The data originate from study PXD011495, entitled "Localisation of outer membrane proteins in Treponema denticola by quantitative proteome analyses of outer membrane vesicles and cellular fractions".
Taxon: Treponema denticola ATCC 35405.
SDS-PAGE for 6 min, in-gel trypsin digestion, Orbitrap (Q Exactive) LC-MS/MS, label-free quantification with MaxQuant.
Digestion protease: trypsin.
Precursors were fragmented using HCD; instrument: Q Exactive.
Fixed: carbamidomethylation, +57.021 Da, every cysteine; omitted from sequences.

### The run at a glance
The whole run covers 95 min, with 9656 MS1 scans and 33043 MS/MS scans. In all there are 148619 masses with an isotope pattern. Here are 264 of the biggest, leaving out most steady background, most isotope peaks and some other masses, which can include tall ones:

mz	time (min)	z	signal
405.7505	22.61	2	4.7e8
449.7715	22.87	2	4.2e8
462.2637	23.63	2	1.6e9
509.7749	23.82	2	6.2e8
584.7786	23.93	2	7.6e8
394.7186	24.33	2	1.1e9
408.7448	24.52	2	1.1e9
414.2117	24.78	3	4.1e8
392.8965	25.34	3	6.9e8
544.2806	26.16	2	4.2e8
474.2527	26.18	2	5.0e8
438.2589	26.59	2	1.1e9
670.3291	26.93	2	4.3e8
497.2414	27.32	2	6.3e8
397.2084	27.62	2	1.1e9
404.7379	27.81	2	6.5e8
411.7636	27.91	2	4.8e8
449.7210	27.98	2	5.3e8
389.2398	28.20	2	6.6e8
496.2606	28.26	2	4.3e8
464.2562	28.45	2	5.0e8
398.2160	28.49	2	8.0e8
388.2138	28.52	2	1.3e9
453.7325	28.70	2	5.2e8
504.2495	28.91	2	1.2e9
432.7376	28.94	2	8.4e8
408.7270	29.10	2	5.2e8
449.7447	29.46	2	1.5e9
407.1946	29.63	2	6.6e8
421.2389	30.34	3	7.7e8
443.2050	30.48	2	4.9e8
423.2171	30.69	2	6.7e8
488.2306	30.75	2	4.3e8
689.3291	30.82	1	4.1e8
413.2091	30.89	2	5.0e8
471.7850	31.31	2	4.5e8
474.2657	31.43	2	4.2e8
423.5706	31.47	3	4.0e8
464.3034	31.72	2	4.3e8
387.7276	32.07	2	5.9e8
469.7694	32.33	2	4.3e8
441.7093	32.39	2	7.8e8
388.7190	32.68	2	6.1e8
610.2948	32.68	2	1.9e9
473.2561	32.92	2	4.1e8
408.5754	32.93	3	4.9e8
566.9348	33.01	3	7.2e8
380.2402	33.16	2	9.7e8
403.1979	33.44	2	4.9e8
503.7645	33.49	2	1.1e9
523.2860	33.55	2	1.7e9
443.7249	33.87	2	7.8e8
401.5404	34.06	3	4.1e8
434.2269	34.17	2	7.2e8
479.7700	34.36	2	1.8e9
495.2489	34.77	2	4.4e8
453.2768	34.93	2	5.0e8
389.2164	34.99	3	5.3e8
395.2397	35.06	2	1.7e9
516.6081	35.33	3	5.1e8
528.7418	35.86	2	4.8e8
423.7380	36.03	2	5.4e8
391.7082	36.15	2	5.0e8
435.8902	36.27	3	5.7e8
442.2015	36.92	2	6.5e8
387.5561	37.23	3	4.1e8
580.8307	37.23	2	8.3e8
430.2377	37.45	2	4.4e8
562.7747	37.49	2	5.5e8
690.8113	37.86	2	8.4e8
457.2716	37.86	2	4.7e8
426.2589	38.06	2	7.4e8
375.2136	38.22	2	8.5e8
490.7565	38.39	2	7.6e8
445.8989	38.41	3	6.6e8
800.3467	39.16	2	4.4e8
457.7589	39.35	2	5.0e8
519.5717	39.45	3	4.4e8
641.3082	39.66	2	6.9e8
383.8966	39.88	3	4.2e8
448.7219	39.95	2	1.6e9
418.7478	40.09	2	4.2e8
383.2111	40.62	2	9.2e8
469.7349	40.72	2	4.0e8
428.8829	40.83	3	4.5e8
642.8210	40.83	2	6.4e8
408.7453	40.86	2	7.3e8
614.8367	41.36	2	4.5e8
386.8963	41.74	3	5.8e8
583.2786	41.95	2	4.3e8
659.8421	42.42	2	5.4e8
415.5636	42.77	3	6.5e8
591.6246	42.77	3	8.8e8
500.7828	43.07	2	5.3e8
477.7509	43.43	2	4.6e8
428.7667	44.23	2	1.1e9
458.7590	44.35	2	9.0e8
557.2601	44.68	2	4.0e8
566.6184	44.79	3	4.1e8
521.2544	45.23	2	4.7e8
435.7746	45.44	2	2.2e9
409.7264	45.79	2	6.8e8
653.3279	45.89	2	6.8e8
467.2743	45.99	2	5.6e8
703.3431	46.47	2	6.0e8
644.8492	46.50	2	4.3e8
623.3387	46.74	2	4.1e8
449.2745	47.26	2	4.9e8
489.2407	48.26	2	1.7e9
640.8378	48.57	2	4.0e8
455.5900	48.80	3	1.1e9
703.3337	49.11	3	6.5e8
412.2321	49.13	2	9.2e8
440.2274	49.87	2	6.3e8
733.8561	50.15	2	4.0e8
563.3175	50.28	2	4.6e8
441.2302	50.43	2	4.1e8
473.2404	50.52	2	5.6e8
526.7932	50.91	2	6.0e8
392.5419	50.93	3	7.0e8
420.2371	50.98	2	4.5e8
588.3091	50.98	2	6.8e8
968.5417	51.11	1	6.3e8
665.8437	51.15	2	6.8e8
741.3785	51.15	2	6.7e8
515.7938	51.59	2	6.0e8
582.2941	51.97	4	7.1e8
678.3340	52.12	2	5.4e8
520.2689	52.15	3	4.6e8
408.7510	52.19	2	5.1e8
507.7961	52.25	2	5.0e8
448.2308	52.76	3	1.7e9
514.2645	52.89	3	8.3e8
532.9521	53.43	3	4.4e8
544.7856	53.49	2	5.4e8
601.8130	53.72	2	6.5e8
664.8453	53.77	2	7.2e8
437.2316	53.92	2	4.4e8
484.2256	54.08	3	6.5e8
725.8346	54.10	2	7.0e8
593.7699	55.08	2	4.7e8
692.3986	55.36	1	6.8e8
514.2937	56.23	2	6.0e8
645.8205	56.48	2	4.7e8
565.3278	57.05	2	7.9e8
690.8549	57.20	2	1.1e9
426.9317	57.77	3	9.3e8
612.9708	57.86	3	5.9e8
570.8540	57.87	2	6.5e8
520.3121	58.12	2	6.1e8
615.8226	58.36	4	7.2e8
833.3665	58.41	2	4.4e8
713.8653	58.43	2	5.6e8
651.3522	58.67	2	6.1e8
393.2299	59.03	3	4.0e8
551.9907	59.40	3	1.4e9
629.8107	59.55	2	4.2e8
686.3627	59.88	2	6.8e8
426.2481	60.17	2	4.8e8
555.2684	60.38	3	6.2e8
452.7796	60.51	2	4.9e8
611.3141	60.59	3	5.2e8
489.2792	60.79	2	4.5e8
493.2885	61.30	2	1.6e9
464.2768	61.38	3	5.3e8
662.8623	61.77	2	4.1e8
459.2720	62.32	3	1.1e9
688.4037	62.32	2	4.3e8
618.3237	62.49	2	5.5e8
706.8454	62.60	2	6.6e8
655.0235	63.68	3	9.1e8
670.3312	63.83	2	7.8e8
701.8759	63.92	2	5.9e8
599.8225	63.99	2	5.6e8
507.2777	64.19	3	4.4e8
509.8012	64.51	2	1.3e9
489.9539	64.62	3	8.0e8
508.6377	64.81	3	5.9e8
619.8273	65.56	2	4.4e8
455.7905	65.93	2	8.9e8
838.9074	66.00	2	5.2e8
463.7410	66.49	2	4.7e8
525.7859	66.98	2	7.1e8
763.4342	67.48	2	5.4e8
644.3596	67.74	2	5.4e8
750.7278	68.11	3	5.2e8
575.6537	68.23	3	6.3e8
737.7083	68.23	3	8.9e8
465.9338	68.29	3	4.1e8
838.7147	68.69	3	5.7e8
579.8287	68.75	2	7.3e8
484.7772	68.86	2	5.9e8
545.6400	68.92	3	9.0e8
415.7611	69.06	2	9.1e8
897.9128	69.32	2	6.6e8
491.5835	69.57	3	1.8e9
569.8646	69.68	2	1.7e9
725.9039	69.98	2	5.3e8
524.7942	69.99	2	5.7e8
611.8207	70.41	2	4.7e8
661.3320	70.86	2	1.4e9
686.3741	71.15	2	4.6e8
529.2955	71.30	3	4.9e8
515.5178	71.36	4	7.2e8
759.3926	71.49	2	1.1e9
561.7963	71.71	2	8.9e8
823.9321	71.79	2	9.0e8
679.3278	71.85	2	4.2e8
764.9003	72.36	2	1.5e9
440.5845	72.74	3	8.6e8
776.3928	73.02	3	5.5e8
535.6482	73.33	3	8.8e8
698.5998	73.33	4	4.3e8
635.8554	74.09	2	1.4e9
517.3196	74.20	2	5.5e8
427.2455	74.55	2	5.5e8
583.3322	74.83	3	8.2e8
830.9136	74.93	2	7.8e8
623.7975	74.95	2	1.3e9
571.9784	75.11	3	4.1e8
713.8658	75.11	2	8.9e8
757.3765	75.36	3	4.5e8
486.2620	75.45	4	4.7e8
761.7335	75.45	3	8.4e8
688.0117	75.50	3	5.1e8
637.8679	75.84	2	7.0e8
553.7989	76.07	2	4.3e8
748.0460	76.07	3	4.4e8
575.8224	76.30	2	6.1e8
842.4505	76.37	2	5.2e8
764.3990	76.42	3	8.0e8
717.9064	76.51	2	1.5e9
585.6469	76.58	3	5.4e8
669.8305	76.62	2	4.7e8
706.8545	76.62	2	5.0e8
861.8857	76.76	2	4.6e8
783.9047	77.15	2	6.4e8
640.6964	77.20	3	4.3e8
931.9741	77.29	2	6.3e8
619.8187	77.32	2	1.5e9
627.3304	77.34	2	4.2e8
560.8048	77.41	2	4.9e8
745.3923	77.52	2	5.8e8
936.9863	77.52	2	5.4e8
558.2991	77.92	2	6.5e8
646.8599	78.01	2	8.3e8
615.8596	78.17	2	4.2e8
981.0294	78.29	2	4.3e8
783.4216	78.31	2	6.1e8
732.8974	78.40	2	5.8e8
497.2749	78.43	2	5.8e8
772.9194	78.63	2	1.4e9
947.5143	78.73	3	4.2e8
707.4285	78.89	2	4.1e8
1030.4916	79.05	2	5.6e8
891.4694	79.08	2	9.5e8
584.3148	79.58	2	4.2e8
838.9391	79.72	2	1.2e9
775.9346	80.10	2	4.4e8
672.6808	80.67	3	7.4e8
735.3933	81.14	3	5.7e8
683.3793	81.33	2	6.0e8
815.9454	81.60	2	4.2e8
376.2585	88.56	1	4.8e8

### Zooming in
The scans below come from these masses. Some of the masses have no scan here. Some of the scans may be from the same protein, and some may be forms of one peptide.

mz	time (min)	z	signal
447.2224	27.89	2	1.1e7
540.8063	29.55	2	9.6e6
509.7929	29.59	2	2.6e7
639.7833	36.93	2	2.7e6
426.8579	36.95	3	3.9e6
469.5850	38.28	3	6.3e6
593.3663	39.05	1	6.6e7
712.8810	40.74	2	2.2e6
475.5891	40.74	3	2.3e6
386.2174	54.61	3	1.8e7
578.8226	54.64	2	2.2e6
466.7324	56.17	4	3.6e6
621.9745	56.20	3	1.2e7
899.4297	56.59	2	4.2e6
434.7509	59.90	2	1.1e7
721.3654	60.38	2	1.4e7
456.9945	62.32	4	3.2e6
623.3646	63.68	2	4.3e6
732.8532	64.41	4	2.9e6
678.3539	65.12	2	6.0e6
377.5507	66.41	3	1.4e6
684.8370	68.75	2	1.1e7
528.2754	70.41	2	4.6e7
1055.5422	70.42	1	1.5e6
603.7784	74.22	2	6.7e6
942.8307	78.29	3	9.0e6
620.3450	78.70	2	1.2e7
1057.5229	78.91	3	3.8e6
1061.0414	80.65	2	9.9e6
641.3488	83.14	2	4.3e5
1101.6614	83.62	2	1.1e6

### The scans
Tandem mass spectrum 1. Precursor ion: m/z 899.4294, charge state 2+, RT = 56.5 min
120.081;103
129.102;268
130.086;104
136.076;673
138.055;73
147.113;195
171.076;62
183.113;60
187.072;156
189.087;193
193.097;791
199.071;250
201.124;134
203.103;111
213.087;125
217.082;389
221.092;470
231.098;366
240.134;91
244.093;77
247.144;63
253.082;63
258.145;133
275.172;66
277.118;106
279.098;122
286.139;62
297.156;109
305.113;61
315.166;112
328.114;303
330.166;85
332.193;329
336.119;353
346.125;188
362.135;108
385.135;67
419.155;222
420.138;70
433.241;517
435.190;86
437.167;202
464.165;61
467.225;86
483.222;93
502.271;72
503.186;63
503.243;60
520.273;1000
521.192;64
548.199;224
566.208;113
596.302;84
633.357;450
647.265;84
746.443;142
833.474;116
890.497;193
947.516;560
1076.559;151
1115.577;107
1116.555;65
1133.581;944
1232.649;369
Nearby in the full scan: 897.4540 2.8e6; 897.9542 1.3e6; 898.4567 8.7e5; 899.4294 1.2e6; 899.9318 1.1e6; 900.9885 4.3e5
Peak assignments:
129.102,y1-18
130.086,y1-17
136.076,immonium Y
147.113,y1
171.076,int ST-18
183.113,int SL-18
187.072,int GE
189.087,int ST
193.097,a2
199.071,int DT-18
201.124,int SL
203.103,int TE-28
213.087,int TE-18
217.082,int DT
221.092,b2
231.098,int TE
244.093,int GEG
258.145,y2-17
275.172,y2
279.098,int YD
286.139,int EVG
315.166,y3-17
328.114,int DTE-18
330.166,int TEV
332.193,y3
336.119,b3
346.125,int DTE
419.155,b4-18
433.241,y4
437.167,b4
503.243,y5-17
520.273,y5
548.199,b5-18
566.208,b5
633.357,y6
647.265,b6-18
746.443,y7
833.474,y8
890.497,y9
947.516,y10
1076.559,y11
1115.577,y12-18
1116.555,y12-17
1133.581,y12
1232.649,y13
Sequence: GYDTEVGEGGSLLSTGQK (99%)
From: ABC transporter, ATP-binding/permease protein (TDE_2781, Q73IZ6)

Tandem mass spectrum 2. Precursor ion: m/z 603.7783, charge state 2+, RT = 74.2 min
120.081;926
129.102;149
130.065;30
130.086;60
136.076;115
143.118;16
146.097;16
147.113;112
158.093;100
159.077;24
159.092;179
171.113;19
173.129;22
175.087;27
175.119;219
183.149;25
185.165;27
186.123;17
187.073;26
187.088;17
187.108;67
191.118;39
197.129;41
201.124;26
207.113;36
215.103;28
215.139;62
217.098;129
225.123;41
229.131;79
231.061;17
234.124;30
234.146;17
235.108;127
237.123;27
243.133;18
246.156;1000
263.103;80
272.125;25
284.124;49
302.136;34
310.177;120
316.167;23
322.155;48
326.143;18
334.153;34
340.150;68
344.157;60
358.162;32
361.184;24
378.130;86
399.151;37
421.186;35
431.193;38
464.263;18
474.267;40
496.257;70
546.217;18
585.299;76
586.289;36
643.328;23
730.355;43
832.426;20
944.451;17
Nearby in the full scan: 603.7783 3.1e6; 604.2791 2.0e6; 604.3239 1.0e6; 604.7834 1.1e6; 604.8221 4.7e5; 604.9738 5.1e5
Peak assignments:
120.081,immonium F
129.102,y1-18
130.086,y1-17
136.076,immonium Y
147.113,y1
159.092,immonium W
235.108,a2
263.103,b2
284.124,int DVS-18
302.136,int DVS
310.177,y2
378.130,b3
421.186,int SFW
496.257,y3
546.217,b5-18
643.328,y4
730.355,y5
944.451,y7
Sequence: FDDVSFWYK (99%)
From: ABC transporter, ATP-binding/permease protein (TDE_2781, Q73IZ6)

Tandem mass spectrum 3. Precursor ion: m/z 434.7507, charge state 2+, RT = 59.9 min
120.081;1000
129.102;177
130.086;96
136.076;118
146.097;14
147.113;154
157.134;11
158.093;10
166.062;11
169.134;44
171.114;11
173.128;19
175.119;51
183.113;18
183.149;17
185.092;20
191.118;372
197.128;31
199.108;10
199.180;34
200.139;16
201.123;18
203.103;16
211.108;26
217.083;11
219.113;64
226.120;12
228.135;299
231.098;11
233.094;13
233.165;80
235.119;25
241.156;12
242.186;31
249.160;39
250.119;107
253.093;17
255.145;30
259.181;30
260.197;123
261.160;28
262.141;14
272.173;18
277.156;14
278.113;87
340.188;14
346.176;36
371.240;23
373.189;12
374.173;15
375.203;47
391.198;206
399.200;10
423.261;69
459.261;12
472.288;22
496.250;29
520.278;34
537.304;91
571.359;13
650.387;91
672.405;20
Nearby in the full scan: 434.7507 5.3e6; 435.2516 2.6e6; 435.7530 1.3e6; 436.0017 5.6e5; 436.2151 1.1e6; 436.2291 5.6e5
Peak assignments:
120.081,immonium F
129.102,y1-18
130.086,y1-17
136.076,immonium Y
147.113,y1
191.118,a2
200.139,int IN-28
219.113,b2
228.135,int IN
233.165,int FI-28
242.186,y2-18
249.160,int YL-28
250.119,int NY-28
260.197,y2
261.160,int FI
277.156,int YL
278.113,int NY
375.203,int FIN
391.198,int INY
423.261,y3
520.278,y4-17
537.304,y4
650.387,y5
Sequence: AFINYLK (99%)
From: Aminotransferase, DegT/DnrJ/EryC1/StrS family (TDE_1426, Q73MT1)

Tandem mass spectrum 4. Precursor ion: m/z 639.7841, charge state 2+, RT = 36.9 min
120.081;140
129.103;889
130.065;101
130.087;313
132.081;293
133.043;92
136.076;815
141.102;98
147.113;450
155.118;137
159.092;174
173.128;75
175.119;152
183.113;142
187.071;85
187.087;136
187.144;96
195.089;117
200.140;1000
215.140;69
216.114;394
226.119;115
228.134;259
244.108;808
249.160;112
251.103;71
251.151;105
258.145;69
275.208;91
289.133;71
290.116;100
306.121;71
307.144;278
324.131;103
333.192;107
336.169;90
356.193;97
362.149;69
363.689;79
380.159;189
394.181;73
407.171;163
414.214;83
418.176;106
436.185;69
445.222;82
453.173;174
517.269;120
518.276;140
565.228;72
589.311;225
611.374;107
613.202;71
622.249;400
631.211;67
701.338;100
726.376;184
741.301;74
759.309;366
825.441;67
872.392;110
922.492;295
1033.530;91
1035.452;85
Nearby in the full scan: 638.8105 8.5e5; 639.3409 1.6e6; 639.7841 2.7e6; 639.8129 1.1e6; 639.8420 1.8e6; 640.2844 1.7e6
Peak assignments:
129.103,y1-18
130.087,y1-17
133.043,immonium C(cam)
136.076,immonium Y
147.113,y1
159.092,immonium W
187.071,int GE
195.089,int HG
216.114,a2
244.108,b2
251.151,int IH
289.133,y2-18
290.116,y2-17
306.121,int HGE-18
307.144,y2
324.131,int HGE
380.159,y6^2
407.171,b3
414.214,int YIH
418.176,y3-18
436.185,y3
453.173,int HGEE
565.228,y4
622.249,y5
741.301,y6-18
759.309,y6
872.392,y7
1035.452,y8
Sequence: GWYIHGEECK (99%)
From: Aminotransferase, DegT/DnrJ/EryC1/StrS family (TDE_1426, Q73MT1)

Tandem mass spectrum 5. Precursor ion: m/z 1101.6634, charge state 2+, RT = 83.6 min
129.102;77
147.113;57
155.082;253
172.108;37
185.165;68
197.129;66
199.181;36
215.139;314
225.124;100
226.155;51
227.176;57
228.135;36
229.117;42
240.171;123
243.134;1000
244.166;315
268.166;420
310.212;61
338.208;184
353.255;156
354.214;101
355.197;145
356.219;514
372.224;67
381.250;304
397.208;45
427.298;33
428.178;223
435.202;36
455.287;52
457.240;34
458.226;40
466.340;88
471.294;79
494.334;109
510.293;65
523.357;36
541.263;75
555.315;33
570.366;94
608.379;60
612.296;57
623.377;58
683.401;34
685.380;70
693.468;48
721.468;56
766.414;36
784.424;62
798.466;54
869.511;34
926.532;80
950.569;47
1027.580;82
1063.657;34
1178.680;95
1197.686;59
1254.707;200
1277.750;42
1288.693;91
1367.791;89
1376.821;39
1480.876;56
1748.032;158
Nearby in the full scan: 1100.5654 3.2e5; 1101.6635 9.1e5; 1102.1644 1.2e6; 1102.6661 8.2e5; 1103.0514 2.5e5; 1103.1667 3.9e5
Peak assignments:
129.102,y1-18
147.113,y1
155.082,int PG
197.129,int VP
199.181,int LL-28
215.139,a2
225.124,b2-18
226.155,y2-18
227.176,int LL
228.135,int VQ
229.117,int LD
243.134,b2
244.166,y2
268.166,int PGI
310.212,int LVP
338.208,b3-18
354.214,y3-18
355.197,y3-17
356.219,b3
372.224,y3
381.250,int PGIL
455.287,b4
471.294,y4
494.334,int PGILL
570.366,y5
798.466,y7
869.511,y8
926.532,y9
1027.580,y10
1197.686,y12
1254.707,y13
1367.791,y14
1480.876,y15
1748.032,y18
Sequence: ELLVPGILLGGLTGALDVVQPK (99%)
From: ABC transporter, ATP-binding/permease protein (TDE_2781, Q73IZ6)

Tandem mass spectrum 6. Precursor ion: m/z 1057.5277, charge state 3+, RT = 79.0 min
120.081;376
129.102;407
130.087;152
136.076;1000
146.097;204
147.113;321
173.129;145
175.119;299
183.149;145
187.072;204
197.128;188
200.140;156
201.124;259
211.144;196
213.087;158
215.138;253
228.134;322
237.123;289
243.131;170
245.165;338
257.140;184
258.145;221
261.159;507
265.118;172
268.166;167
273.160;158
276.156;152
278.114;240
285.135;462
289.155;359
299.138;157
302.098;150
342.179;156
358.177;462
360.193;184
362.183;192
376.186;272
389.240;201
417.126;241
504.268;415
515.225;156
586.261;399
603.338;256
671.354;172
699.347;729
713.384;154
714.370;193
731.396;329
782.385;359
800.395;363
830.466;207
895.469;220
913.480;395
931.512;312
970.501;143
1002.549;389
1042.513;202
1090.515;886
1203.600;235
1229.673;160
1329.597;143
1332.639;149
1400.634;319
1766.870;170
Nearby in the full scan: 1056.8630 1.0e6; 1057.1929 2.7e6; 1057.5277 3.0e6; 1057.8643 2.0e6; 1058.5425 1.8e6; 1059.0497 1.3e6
Peak assignments: no ion series assigned
Sequence: no confident match

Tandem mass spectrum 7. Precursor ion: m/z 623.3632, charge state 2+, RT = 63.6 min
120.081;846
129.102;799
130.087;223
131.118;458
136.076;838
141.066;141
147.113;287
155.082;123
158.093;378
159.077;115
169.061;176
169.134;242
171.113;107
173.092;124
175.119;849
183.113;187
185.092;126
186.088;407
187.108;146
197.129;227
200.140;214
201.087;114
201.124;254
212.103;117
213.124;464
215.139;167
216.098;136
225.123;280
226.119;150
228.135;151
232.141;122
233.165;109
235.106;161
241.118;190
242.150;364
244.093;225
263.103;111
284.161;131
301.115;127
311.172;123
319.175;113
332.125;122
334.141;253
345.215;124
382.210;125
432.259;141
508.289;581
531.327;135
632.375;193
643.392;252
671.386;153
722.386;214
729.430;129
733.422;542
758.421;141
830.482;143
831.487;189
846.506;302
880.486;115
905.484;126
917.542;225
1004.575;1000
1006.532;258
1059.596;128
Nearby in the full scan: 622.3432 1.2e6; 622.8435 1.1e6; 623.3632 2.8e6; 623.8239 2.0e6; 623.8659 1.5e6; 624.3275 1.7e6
Peak assignments:
158.093,y1-17
175.119,y1
225.123,b2-17
232.141,y2
242.150,b2
311.172,b3-18
319.175,y3
382.210,b4-18
432.259,y4
531.327,y5
632.375,y6
733.422,y7
846.506,y8
917.542,y9
1004.575,y10
Sequence: IQSAITTVLSGR (99%)
From: ABC transporter, ATP-binding/permease protein (TDE_2781, Q73IZ6)

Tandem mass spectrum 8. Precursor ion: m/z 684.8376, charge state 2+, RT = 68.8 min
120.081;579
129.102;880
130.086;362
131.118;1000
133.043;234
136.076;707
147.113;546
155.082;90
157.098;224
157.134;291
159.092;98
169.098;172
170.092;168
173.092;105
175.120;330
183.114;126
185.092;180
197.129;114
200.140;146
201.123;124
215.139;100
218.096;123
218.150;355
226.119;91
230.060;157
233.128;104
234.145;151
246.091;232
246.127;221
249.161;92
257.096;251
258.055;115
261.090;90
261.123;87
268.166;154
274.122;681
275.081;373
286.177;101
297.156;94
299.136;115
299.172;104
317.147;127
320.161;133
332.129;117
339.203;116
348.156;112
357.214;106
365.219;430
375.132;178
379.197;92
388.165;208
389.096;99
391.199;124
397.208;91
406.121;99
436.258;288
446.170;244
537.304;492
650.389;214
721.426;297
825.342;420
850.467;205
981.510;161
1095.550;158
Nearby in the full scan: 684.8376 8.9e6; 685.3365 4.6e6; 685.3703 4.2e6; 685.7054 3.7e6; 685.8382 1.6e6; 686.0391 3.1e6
Peak assignments:
120.081,immonium F
129.102,y1-18
130.086,y1-17
133.043,immonium C(cam)
147.113,y1
200.140,y2-18
201.123,y2-17
218.150,y2
246.127,a2
268.166,int AIT-18
274.122,b2
286.177,int AIT
320.161,int TAF
332.129,int MEA
357.214,int AITA
365.219,y3
375.132,int NME
388.165,b3
391.199,int TAFA
406.121,int CNM
436.258,y4
446.170,int NMEA
537.304,y5
650.389,y6
721.426,y7
850.467,y8
981.510,y9
1095.550,y10
Sequence: LCNMEAITAFAK (99%)
From: Aminotransferase, DegT/DnrJ/EryC1/StrS family (TDE_1426, Q73MT1)

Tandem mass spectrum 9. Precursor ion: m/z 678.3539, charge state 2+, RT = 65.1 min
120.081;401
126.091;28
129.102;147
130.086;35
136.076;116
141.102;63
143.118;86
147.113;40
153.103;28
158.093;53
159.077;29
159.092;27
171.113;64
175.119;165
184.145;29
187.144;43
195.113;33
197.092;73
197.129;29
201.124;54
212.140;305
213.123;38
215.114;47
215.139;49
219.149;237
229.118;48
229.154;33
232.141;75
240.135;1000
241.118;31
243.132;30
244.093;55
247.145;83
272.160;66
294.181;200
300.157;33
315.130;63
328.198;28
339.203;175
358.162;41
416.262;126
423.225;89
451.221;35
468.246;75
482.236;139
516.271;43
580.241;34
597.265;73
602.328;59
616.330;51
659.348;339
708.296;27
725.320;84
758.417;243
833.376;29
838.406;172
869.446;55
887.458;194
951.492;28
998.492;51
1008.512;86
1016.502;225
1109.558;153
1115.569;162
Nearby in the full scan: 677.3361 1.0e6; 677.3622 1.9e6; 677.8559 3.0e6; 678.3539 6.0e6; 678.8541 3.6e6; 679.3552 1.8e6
Peak assignments:
120.081,immonium F
136.076,immonium Y
158.093,y1-17
175.119,y1
215.114,y2-17
219.149,a2
232.141,y2
247.145,b2
272.160,int TGI
482.236,y4
580.241,y5-17
597.265,y5
708.296,y6-17
725.320,y6
838.406,y7
951.492,y8
1008.512,y9
1109.558,y10
Sequence: FVTGILQDSYGR (99%)
From: diguanylate cyclase (TDE_1685, Q73M26)

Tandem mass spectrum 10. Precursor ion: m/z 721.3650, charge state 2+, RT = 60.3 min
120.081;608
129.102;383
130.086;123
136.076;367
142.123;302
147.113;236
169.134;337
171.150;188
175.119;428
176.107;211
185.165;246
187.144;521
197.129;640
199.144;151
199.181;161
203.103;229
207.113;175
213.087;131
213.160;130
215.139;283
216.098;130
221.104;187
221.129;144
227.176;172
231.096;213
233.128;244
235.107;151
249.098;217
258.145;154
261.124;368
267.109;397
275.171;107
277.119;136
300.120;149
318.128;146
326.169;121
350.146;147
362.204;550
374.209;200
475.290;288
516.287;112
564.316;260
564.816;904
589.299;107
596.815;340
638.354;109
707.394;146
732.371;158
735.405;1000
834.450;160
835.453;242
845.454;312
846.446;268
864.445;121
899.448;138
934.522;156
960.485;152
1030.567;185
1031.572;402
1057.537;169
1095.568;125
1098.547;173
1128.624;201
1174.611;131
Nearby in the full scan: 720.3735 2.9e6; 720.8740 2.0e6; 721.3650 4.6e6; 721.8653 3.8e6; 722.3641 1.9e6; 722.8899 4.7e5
Peak assignments:
120.081,immonium F
129.102,y1-18
130.086,y1-17
136.076,immonium Y
147.113,y1
187.144,a2
197.129,b2-18
215.139,b2
258.145,y2-17
275.171,y2
300.120,int TES-18
318.128,int TES
326.169,b3-18
362.204,y3
374.209,int PYL
475.290,y4
589.299,int PYLSQ
638.354,y5
735.405,y6
864.445,y7
1098.547,y9
Sequence: ITESFEPYLSQK (99%)
From: Aminotransferase, DegT/DnrJ/EryC1/StrS family (TDE_1426, Q73MT1)

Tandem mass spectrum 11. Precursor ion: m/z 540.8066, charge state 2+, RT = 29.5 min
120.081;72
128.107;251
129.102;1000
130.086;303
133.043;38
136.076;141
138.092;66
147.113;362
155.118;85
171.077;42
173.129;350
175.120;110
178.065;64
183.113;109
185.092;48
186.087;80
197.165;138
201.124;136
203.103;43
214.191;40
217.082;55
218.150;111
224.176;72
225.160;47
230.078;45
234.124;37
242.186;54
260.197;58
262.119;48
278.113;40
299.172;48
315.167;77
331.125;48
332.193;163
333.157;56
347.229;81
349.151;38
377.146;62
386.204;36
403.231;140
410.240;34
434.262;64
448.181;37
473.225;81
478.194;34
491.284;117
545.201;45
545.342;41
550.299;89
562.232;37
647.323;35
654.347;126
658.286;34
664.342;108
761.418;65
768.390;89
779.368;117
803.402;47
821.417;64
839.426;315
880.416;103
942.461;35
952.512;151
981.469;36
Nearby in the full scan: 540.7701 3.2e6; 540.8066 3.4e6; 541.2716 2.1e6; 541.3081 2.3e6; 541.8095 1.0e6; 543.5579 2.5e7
Peak assignments:
129.102,y1-18
130.086,y1-17
136.076,immonium Y
147.113,y1
214.191,a2
224.176,b2-18
225.160,b2-17
242.186,b2
260.197,y2
299.172,int LAN
347.229,y3
349.151,int ANY
410.240,b4-17
434.262,y4
491.284,y5
654.347,y6
768.390,y7
803.402,b8-18
821.417,b8
839.426,y8
952.512,y9
Sequence: KLANYGSSIK (99%)
From: Aminotransferase, DegT/DnrJ/EryC1/StrS family (TDE_1426, Q73MT1)
Another precursor seems to contribute: VTTDNFANAK, charge 2, m/z 540.77; its peaks: b2 201.124, y2 218.150, y3 332.193, y4 403.231, y5 550.299, y6 664.342, y7 779.368, y8 880.416, y9 981.469

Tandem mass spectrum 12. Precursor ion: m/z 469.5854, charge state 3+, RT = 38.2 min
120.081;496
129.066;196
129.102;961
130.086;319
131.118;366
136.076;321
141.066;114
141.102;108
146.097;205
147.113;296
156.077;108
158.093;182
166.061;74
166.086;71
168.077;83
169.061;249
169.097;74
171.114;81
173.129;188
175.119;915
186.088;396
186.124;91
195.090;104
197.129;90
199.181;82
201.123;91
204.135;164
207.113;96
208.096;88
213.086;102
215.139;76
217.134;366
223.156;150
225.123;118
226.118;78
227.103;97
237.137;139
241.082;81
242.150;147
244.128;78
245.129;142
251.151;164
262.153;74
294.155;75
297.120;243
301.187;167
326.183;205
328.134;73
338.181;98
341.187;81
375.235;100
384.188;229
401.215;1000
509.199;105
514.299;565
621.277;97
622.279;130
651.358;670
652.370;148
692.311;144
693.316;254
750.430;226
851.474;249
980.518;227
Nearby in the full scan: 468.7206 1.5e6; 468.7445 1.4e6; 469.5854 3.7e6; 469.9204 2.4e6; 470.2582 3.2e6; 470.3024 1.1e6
Peak assignments:
158.093,y1-17
175.119,y1
225.123,b2-17
242.150,b2
326.183,y5^2
338.181,int TVH
384.188,y3-17
401.215,y3
514.299,y4
651.358,y5
750.430,y6
851.474,y7
980.518,y8
Sequence: IQGQETVHLPER (99%)
From: Hydrolase, TatD family (TDE_2029, Q73L36)

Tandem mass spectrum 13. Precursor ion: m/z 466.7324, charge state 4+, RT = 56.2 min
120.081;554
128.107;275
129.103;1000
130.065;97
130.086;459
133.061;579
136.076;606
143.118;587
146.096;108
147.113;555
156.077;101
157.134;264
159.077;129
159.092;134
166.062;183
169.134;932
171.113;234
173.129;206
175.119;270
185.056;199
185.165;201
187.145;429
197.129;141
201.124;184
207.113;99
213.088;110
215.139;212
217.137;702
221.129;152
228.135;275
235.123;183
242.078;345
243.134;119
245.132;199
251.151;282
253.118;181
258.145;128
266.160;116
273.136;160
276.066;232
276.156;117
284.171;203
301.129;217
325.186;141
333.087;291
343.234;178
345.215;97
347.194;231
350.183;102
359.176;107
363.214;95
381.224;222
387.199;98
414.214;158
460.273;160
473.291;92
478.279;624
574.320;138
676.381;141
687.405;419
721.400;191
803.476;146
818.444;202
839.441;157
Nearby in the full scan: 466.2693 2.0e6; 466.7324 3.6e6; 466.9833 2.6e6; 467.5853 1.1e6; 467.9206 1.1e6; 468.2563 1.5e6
Peak assignments:
129.103,y1-18
130.086,y1-17
136.076,immonium Y
147.113,y1
266.160,y2-18
276.066,b2
284.171,y2
333.087,b3
363.214,y3-18
381.224,y3
414.214,int IHY
478.279,y4
676.381,y6
839.441,y7
Sequence: DCGIETVIHYPTPPHK (99%)
From: Aminotransferase, DegT/DnrJ/EryC1/StrS family (TDE_1426, Q73MT1)

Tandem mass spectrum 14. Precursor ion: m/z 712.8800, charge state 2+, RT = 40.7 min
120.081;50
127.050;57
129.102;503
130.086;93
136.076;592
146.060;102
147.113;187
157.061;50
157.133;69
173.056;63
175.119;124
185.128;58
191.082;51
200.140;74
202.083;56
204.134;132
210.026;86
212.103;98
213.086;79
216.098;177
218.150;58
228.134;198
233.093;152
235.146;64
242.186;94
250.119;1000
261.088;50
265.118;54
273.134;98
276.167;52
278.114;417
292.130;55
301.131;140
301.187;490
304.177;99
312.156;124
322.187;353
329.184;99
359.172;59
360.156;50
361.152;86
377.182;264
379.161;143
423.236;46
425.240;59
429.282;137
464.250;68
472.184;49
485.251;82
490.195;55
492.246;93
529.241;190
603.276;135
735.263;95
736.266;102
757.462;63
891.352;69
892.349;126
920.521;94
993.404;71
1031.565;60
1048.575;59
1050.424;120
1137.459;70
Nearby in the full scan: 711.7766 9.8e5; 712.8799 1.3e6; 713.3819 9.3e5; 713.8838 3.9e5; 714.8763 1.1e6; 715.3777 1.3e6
Peak assignments:
129.102,y1-18
130.086,y1-17
136.076,immonium Y
147.113,y1
200.140,int VQ-28
204.134,y2
216.098,int TN
228.134,int VQ
242.186,int LK
250.119,a2
261.088,b2-17
265.118,int YT
278.114,b2
292.130,int QY
301.187,y3
329.184,int TNL
359.172,b3-18
360.156,b3-17
361.152,int YTN-18
377.182,b3
379.161,int YTN
429.282,y4
492.246,int VQYT
757.462,y7
920.521,y8
1048.575,y9
Sequence: NYVQYTNLKPGK (99%)
From: diguanylate cyclase (TDE_1685, Q73M26)

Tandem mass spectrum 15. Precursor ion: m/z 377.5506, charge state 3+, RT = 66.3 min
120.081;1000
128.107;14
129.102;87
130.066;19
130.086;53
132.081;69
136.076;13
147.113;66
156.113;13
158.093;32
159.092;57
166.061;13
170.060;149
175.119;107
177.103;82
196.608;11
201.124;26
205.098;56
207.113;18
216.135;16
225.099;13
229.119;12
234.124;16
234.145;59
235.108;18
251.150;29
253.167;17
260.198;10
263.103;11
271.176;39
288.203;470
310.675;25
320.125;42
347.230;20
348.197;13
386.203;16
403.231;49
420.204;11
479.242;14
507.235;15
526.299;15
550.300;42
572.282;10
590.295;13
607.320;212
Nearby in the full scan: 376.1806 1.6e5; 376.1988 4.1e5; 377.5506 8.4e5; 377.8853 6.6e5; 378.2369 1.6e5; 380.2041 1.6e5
Peak assignments:
120.081,immonium F
129.102,y1-18
130.086,y1-17
147.113,y1
159.092,immonium W
201.124,int LS
207.113,int SF-28
216.135,y2-18
225.099,int HS
234.145,y2
235.108,int SF
251.150,int LH
347.230,y3
Sequence: WLHSFLLSK (55%)
From: DNA primase (dnaG, Q73N11), if the peptide is right

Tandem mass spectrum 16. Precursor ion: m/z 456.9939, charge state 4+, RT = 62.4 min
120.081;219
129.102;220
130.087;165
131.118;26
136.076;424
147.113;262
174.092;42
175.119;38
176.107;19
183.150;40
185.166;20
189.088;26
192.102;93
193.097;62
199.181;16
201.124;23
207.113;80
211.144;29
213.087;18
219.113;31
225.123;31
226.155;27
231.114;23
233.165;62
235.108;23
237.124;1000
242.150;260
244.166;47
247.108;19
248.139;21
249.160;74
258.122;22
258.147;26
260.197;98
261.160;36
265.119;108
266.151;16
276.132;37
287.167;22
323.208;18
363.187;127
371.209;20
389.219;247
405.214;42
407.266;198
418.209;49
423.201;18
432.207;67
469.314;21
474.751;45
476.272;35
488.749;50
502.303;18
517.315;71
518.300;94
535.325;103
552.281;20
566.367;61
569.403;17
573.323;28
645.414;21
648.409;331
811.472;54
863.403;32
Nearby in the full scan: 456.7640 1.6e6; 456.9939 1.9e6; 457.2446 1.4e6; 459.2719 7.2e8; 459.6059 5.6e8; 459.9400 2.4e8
Peak assignments:
120.081,immonium F
129.102,y1-18
130.087,y1-17
136.076,immonium Y
147.113,y1
207.113,a2
235.108,b2
258.147,y2-18
287.167,y5^2
363.187,y3
405.214,int KEF
423.201,b7-18^2
432.207,b7^2
476.272,y4
488.749,b8^2
573.323,y5
863.403,b7
Sequence: AYKEFSHLYLPISEK (99%)
From: Aminotransferase, DegT/DnrJ/EryC1/StrS family (TDE_1426, Q73MT1)

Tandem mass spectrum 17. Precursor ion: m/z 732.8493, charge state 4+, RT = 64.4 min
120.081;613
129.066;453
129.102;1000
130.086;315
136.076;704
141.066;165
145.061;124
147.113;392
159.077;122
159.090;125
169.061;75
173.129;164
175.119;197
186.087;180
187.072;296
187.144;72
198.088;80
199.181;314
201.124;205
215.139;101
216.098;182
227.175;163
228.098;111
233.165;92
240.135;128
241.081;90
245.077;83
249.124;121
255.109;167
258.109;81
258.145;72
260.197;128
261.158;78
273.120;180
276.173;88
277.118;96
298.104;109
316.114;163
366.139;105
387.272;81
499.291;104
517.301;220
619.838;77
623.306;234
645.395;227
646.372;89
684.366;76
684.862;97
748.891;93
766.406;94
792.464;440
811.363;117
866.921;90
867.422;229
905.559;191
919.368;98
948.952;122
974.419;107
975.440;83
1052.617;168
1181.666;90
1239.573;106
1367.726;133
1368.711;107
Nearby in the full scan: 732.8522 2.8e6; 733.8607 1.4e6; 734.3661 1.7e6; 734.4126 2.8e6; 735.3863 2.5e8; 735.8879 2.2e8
Peak assignments:
120.081,immonium F
129.066,b2
129.102,y1-18
130.086,y1-17
147.113,y1
186.087,b3
198.088,int AGS-18
216.098,int AGS
255.109,b4-18
260.197,y2
273.120,b4
298.104,int EGE-18
316.114,int EGE
499.291,y4-18
517.301,y4
645.395,y5
684.366,y11^2
684.862,y11^2 13C
748.891,y12^2
792.464,y6
905.559,y7
1052.617,y8
1181.666,y9
1367.726,y11
Sequence: GAGSQADDEKGTSDIEGEEFLFKEQLK (99%)
From: Hydrolase, TatD family (TDE_2029, Q73L36)

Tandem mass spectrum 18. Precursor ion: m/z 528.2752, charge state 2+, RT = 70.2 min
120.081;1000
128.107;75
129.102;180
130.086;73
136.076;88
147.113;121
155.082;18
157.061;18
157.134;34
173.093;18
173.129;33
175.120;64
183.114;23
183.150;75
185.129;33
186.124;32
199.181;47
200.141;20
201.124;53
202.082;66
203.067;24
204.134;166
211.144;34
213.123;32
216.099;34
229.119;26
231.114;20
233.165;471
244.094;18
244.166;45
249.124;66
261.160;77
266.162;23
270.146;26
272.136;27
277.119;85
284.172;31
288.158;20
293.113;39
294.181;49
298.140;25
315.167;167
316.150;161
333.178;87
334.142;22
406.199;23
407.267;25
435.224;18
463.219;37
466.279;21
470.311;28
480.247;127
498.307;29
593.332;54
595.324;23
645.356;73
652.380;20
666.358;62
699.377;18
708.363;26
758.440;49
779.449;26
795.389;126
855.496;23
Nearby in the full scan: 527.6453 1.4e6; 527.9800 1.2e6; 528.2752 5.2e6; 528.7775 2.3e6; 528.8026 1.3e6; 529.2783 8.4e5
Peak assignments:
120.081,immonium F
129.102,y1-18
130.086,y1-17
147.113,y1
173.129,int IS-28
183.114,int IS-18
186.124,y2-18
201.124,int IS
203.067,int SD
204.134,y2
229.119,int DI
233.165,a2
249.124,int FE-28
261.160,b2
277.119,int FE
315.167,y3-18
316.150,y3-17
333.178,y3
334.142,int FEG
435.224,a4
463.219,b4
480.247,y4
593.332,y5
708.363,y6
795.389,y7
Sequence: FISDIFEGK (98%)
From: Hydrolase, TatD family (TDE_2029, Q73L36)

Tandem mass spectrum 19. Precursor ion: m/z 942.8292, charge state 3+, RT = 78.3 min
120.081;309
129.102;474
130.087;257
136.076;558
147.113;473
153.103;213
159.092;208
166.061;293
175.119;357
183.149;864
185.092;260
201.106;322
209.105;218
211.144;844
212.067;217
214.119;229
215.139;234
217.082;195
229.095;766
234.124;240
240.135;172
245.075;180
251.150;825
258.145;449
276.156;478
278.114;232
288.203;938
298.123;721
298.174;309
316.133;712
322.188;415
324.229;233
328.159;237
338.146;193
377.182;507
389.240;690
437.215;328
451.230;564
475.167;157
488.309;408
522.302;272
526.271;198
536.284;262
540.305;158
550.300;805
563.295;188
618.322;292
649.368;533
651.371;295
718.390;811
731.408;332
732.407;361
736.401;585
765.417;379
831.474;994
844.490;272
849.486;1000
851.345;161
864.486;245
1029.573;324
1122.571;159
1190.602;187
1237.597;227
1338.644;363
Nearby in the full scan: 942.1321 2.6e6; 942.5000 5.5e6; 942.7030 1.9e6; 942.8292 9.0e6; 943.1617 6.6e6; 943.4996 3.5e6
Peak assignments:
129.102,y1-18
130.087,y1-17
136.076,immonium Y
147.113,y1
183.149,int LP-28
185.092,int SP
209.105,int HA
211.144,int LP
214.119,int VN
215.139,int LT
217.082,int TD
245.075,int DE
251.150,b2
258.145,y2-18
276.156,y2
278.114,int NY
298.123,int PMS-18
298.174,int SLP
316.133,int PMS
322.188,b3
324.229,int PLL
338.146,int HAE
377.182,int VNY
389.240,y3
437.215,int HAEV
451.230,b4
475.167,int TDEE
488.309,y4
522.302,a5
526.271,int PMSPL
540.305,int PLLTD
550.300,b5
649.368,b6
651.371,y5
718.390,b7-18
736.401,b7
765.417,y6
831.474,b8-18
849.486,b8
864.486,y7
1122.571,y9
1237.597,y10
1338.644,y11
Sequence: IHAEVVSLPMSPLLTDEEVNYVIEK isolated at M+1 (99%)
From: Aminotransferase, DegT/DnrJ/EryC1/StrS family (TDE_1426, Q73MT1)

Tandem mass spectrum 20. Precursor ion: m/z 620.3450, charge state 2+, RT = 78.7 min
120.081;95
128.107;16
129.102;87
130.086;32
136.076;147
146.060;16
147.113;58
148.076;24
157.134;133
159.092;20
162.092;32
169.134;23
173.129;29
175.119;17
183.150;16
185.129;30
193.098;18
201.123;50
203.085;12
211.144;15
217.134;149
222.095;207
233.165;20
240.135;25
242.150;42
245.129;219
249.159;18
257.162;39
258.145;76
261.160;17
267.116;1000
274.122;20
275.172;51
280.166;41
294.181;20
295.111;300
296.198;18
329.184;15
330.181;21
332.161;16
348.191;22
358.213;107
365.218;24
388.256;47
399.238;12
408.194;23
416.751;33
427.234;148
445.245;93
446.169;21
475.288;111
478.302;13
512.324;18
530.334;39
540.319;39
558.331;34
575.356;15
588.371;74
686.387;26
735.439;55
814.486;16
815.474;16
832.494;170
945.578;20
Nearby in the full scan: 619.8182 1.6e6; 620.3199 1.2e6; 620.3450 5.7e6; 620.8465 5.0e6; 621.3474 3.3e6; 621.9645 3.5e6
Peak assignments:
120.081,immonium F
129.102,y1-18
130.086,y1-17
136.076,immonium Y
147.113,y1
173.129,int LS-28
183.150,int IP-28
201.123,int LS
211.144,int IP
217.134,int PF-28
233.165,int FL-28
242.150,int LQ
245.129,int PF
257.162,y2-18
258.145,y2-17
261.160,int FL
267.116,a2
275.172,y2
295.111,b2
329.184,int SLQ
330.181,int FLS-18
348.191,int FLS
358.213,int IPF
388.256,y3
408.194,b3
416.751,y7^2
445.245,int PFLS
475.288,y4
558.331,int PFLSL
588.371,y5
686.387,int PFLSLQ
735.439,y6
814.486,y7-18
815.474,y7-17
832.494,y7
945.578,y8
Sequence: MYIPFLSLQK (99%)
From: Aminotransferase, DegT/DnrJ/EryC1/StrS family (TDE_1426, Q73MT1)

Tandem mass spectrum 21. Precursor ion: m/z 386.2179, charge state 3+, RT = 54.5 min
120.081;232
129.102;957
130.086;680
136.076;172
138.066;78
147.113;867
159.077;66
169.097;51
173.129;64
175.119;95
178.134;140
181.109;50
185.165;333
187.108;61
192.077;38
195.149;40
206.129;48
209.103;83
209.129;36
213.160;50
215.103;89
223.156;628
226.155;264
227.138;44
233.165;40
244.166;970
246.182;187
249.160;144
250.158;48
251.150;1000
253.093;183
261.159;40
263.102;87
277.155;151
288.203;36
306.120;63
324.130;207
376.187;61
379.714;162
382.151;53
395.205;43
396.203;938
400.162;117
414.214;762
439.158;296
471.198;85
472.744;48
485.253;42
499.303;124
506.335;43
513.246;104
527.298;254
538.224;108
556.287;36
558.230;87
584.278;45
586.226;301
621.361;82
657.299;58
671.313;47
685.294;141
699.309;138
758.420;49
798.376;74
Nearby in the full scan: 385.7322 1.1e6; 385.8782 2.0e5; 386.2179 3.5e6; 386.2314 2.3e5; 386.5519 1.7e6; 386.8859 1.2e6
Peak assignments:
120.081,immonium F
129.102,y1-18
130.086,y1-17
147.113,y1
185.165,a2
195.149,b2-18
213.160,b2
246.182,y2
277.155,y7^3
324.130,int DAH
376.187,int DFI
379.714,y6^2
400.162,int HDF
439.158,int DAHD
471.198,int AHDF
472.744,y8^2
506.335,y4
513.246,int HDFI
621.361,y5
758.420,y6
798.376,b7
Sequence: LVDAHDFIVK (99%)
From: ABC transporter, ATP-binding/permease protein (TDE_2781, Q73IZ6)

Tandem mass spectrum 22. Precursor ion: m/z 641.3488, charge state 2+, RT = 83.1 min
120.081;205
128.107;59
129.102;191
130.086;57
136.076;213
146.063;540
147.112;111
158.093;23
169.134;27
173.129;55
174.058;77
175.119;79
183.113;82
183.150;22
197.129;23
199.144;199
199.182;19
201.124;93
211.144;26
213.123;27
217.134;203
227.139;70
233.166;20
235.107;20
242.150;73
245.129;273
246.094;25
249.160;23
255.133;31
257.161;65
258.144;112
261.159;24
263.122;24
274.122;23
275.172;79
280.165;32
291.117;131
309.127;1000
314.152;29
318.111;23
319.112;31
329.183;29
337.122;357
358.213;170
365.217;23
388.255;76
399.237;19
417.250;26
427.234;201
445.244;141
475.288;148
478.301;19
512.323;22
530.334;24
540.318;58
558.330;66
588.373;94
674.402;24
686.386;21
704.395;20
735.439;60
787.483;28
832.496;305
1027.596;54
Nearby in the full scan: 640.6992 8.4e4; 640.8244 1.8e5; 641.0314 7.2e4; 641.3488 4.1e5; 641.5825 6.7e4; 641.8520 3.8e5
Relative to scan 20, the neutral mass is about 42.01 Da heavier. The peaks in common include that scan's y1, y2, y3, y4, y5, y6 and y7. Shifted by that mass: scan 20's b2 to 337.122.
Peak assignments:
120.081,immonium F
129.102,y1-18
130.086,y1-17
136.076,immonium Y
146.063,a1
147.112,y1
173.129,int LS-28
174.058,b1
183.113,int LS-18
183.150,int IP-28
201.124,int LS
211.144,int IP
217.134,int PF-28
233.166,int FL-28
242.150,int LQ
245.129,int PF
257.161,y2-18
258.144,y2-17
261.159,int FL
275.172,y2
309.127,a2
319.112,b2-18
329.183,int SLQ
337.122,b2
358.213,int IPF
388.255,y3
445.244,int PFLS
475.288,y4
558.330,int PFLSL
588.373,y5
686.386,int PFLSLQ
735.439,y6
832.496,y7
Sequence: [Acetyl]-MYIPFLSLQK (99%)
From: Aminotransferase, DegT/DnrJ/EryC1/StrS family (TDE_1426, Q73MT1)

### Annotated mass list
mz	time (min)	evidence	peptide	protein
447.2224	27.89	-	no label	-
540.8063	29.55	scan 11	KLANYGSSIK	Aminotransferase, DegT/DnrJ/EryC1/StrS family (Q73MT1)
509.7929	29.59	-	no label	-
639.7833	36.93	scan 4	GWYIHGEECK	Aminotransferase, DegT/DnrJ/EryC1/StrS family (Q73MT1)
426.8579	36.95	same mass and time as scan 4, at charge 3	GWYIHGEECK	Aminotransferase, DegT/DnrJ/EryC1/StrS family (Q73MT1)
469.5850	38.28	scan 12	IQGQETVHLPER	Hydrolase, TatD family (Q73L36)
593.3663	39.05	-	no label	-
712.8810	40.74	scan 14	NYVQYTNLKPGK	diguanylate cyclase (Q73M26)
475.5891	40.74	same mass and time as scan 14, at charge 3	NYVQYTNLKPGK	diguanylate cyclase (Q73M26)
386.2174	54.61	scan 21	LVDAHDFIVK	ABC transporter, ATP-binding/permease protein (Q73IZ6)
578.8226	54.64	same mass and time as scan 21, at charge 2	LVDAHDFIVK	ABC transporter, ATP-binding/permease protein (Q73IZ6)
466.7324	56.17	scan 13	DCGIETVIHYPTPPHK	Aminotransferase, DegT/DnrJ/EryC1/StrS family (Q73MT1)
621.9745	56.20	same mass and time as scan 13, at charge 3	DCGIETVIHYPTPPHK	Aminotransferase, DegT/DnrJ/EryC1/StrS family (Q73MT1)
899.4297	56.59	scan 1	GYDTEVGEGGSLLSTGQK	ABC transporter, ATP-binding/permease protein (Q73IZ6)
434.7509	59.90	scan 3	AFINYLK	Aminotransferase, DegT/DnrJ/EryC1/StrS family (Q73MT1)
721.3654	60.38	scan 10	ITESFEPYLSQK	Aminotransferase, DegT/DnrJ/EryC1/StrS family (Q73MT1)
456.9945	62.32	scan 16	AYKEFSHLYLPISEK	Aminotransferase, DegT/DnrJ/EryC1/StrS family (Q73MT1)
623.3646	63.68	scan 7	IQSAITTVLSGR	ABC transporter, ATP-binding/permease protein (Q73IZ6)
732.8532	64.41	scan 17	GAGSQADDEKGTSDIEGEEFLFKEQLK	Hydrolase, TatD family (Q73L36)
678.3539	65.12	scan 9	FVTGILQDSYGR	diguanylate cyclase (Q73M26)
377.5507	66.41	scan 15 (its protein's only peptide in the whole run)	WLHSFLLSK (uncertain)	dnaG, if the peptide is right (rests on one peptide)
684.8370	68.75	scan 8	LCNMEAITAFAK	Aminotransferase, DegT/DnrJ/EryC1/StrS family (Q73MT1)
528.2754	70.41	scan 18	FISDIFEGK	Hydrolase, TatD family (Q73L36)
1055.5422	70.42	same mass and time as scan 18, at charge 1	FISDIFEGK	Hydrolase, TatD family (Q73L36)
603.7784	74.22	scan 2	FDDVSFWYK	ABC transporter, ATP-binding/permease protein (Q73IZ6)
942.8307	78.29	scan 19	IHAEVVSLPMSPLLTDEEVNYVIEK isolated at M+1	Aminotransferase, DegT/DnrJ/EryC1/StrS family (Q73MT1)
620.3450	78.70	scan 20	MYIPFLSLQK	Aminotransferase, DegT/DnrJ/EryC1/StrS family (Q73MT1)
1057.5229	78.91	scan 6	no label	-
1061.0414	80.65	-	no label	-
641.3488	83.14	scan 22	[Acetyl]-MYIPFLSLQK	Aminotransferase, DegT/DnrJ/EryC1/StrS family (Q73MT1)
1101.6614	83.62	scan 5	ELLVPGILLGGLTGALDVVQPK	ABC transporter, ATP-binding/permease protein (Q73IZ6)

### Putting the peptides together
- Scans 1, 2, 5, 7 and 21: 5 peptides of ABC transporter, ATP-binding/permease protein (TDE_2781, Q73IZ6). These scans cover residues 30-51, 363-371, 473-482, 486-503 and 536-547 of its 609 residues.
- Scans 3, 4, 8, 10, 11, 13, 16, 19, 20 and 22: 9 peptides of Aminotransferase, DegT/DnrJ/EryC1/StrS family (TDE_1426, Q73MT1). These scans cover residues 1-22, 30-39, 141-152, 214-223, 298-320 and 323-362 of its 368 residues.
- Scans 9 and 14: 2 peptides of diguanylate cyclase (TDE_1685, Q73M26). These scans cover residues 37-48 and 729-740 of its 987 residues.
- Scans 12, 17 and 18: 3 peptides of Hydrolase, TatD family (TDE_2029, Q73L36). These scans cover residues 24-44 and 117-143 of its 284 residues.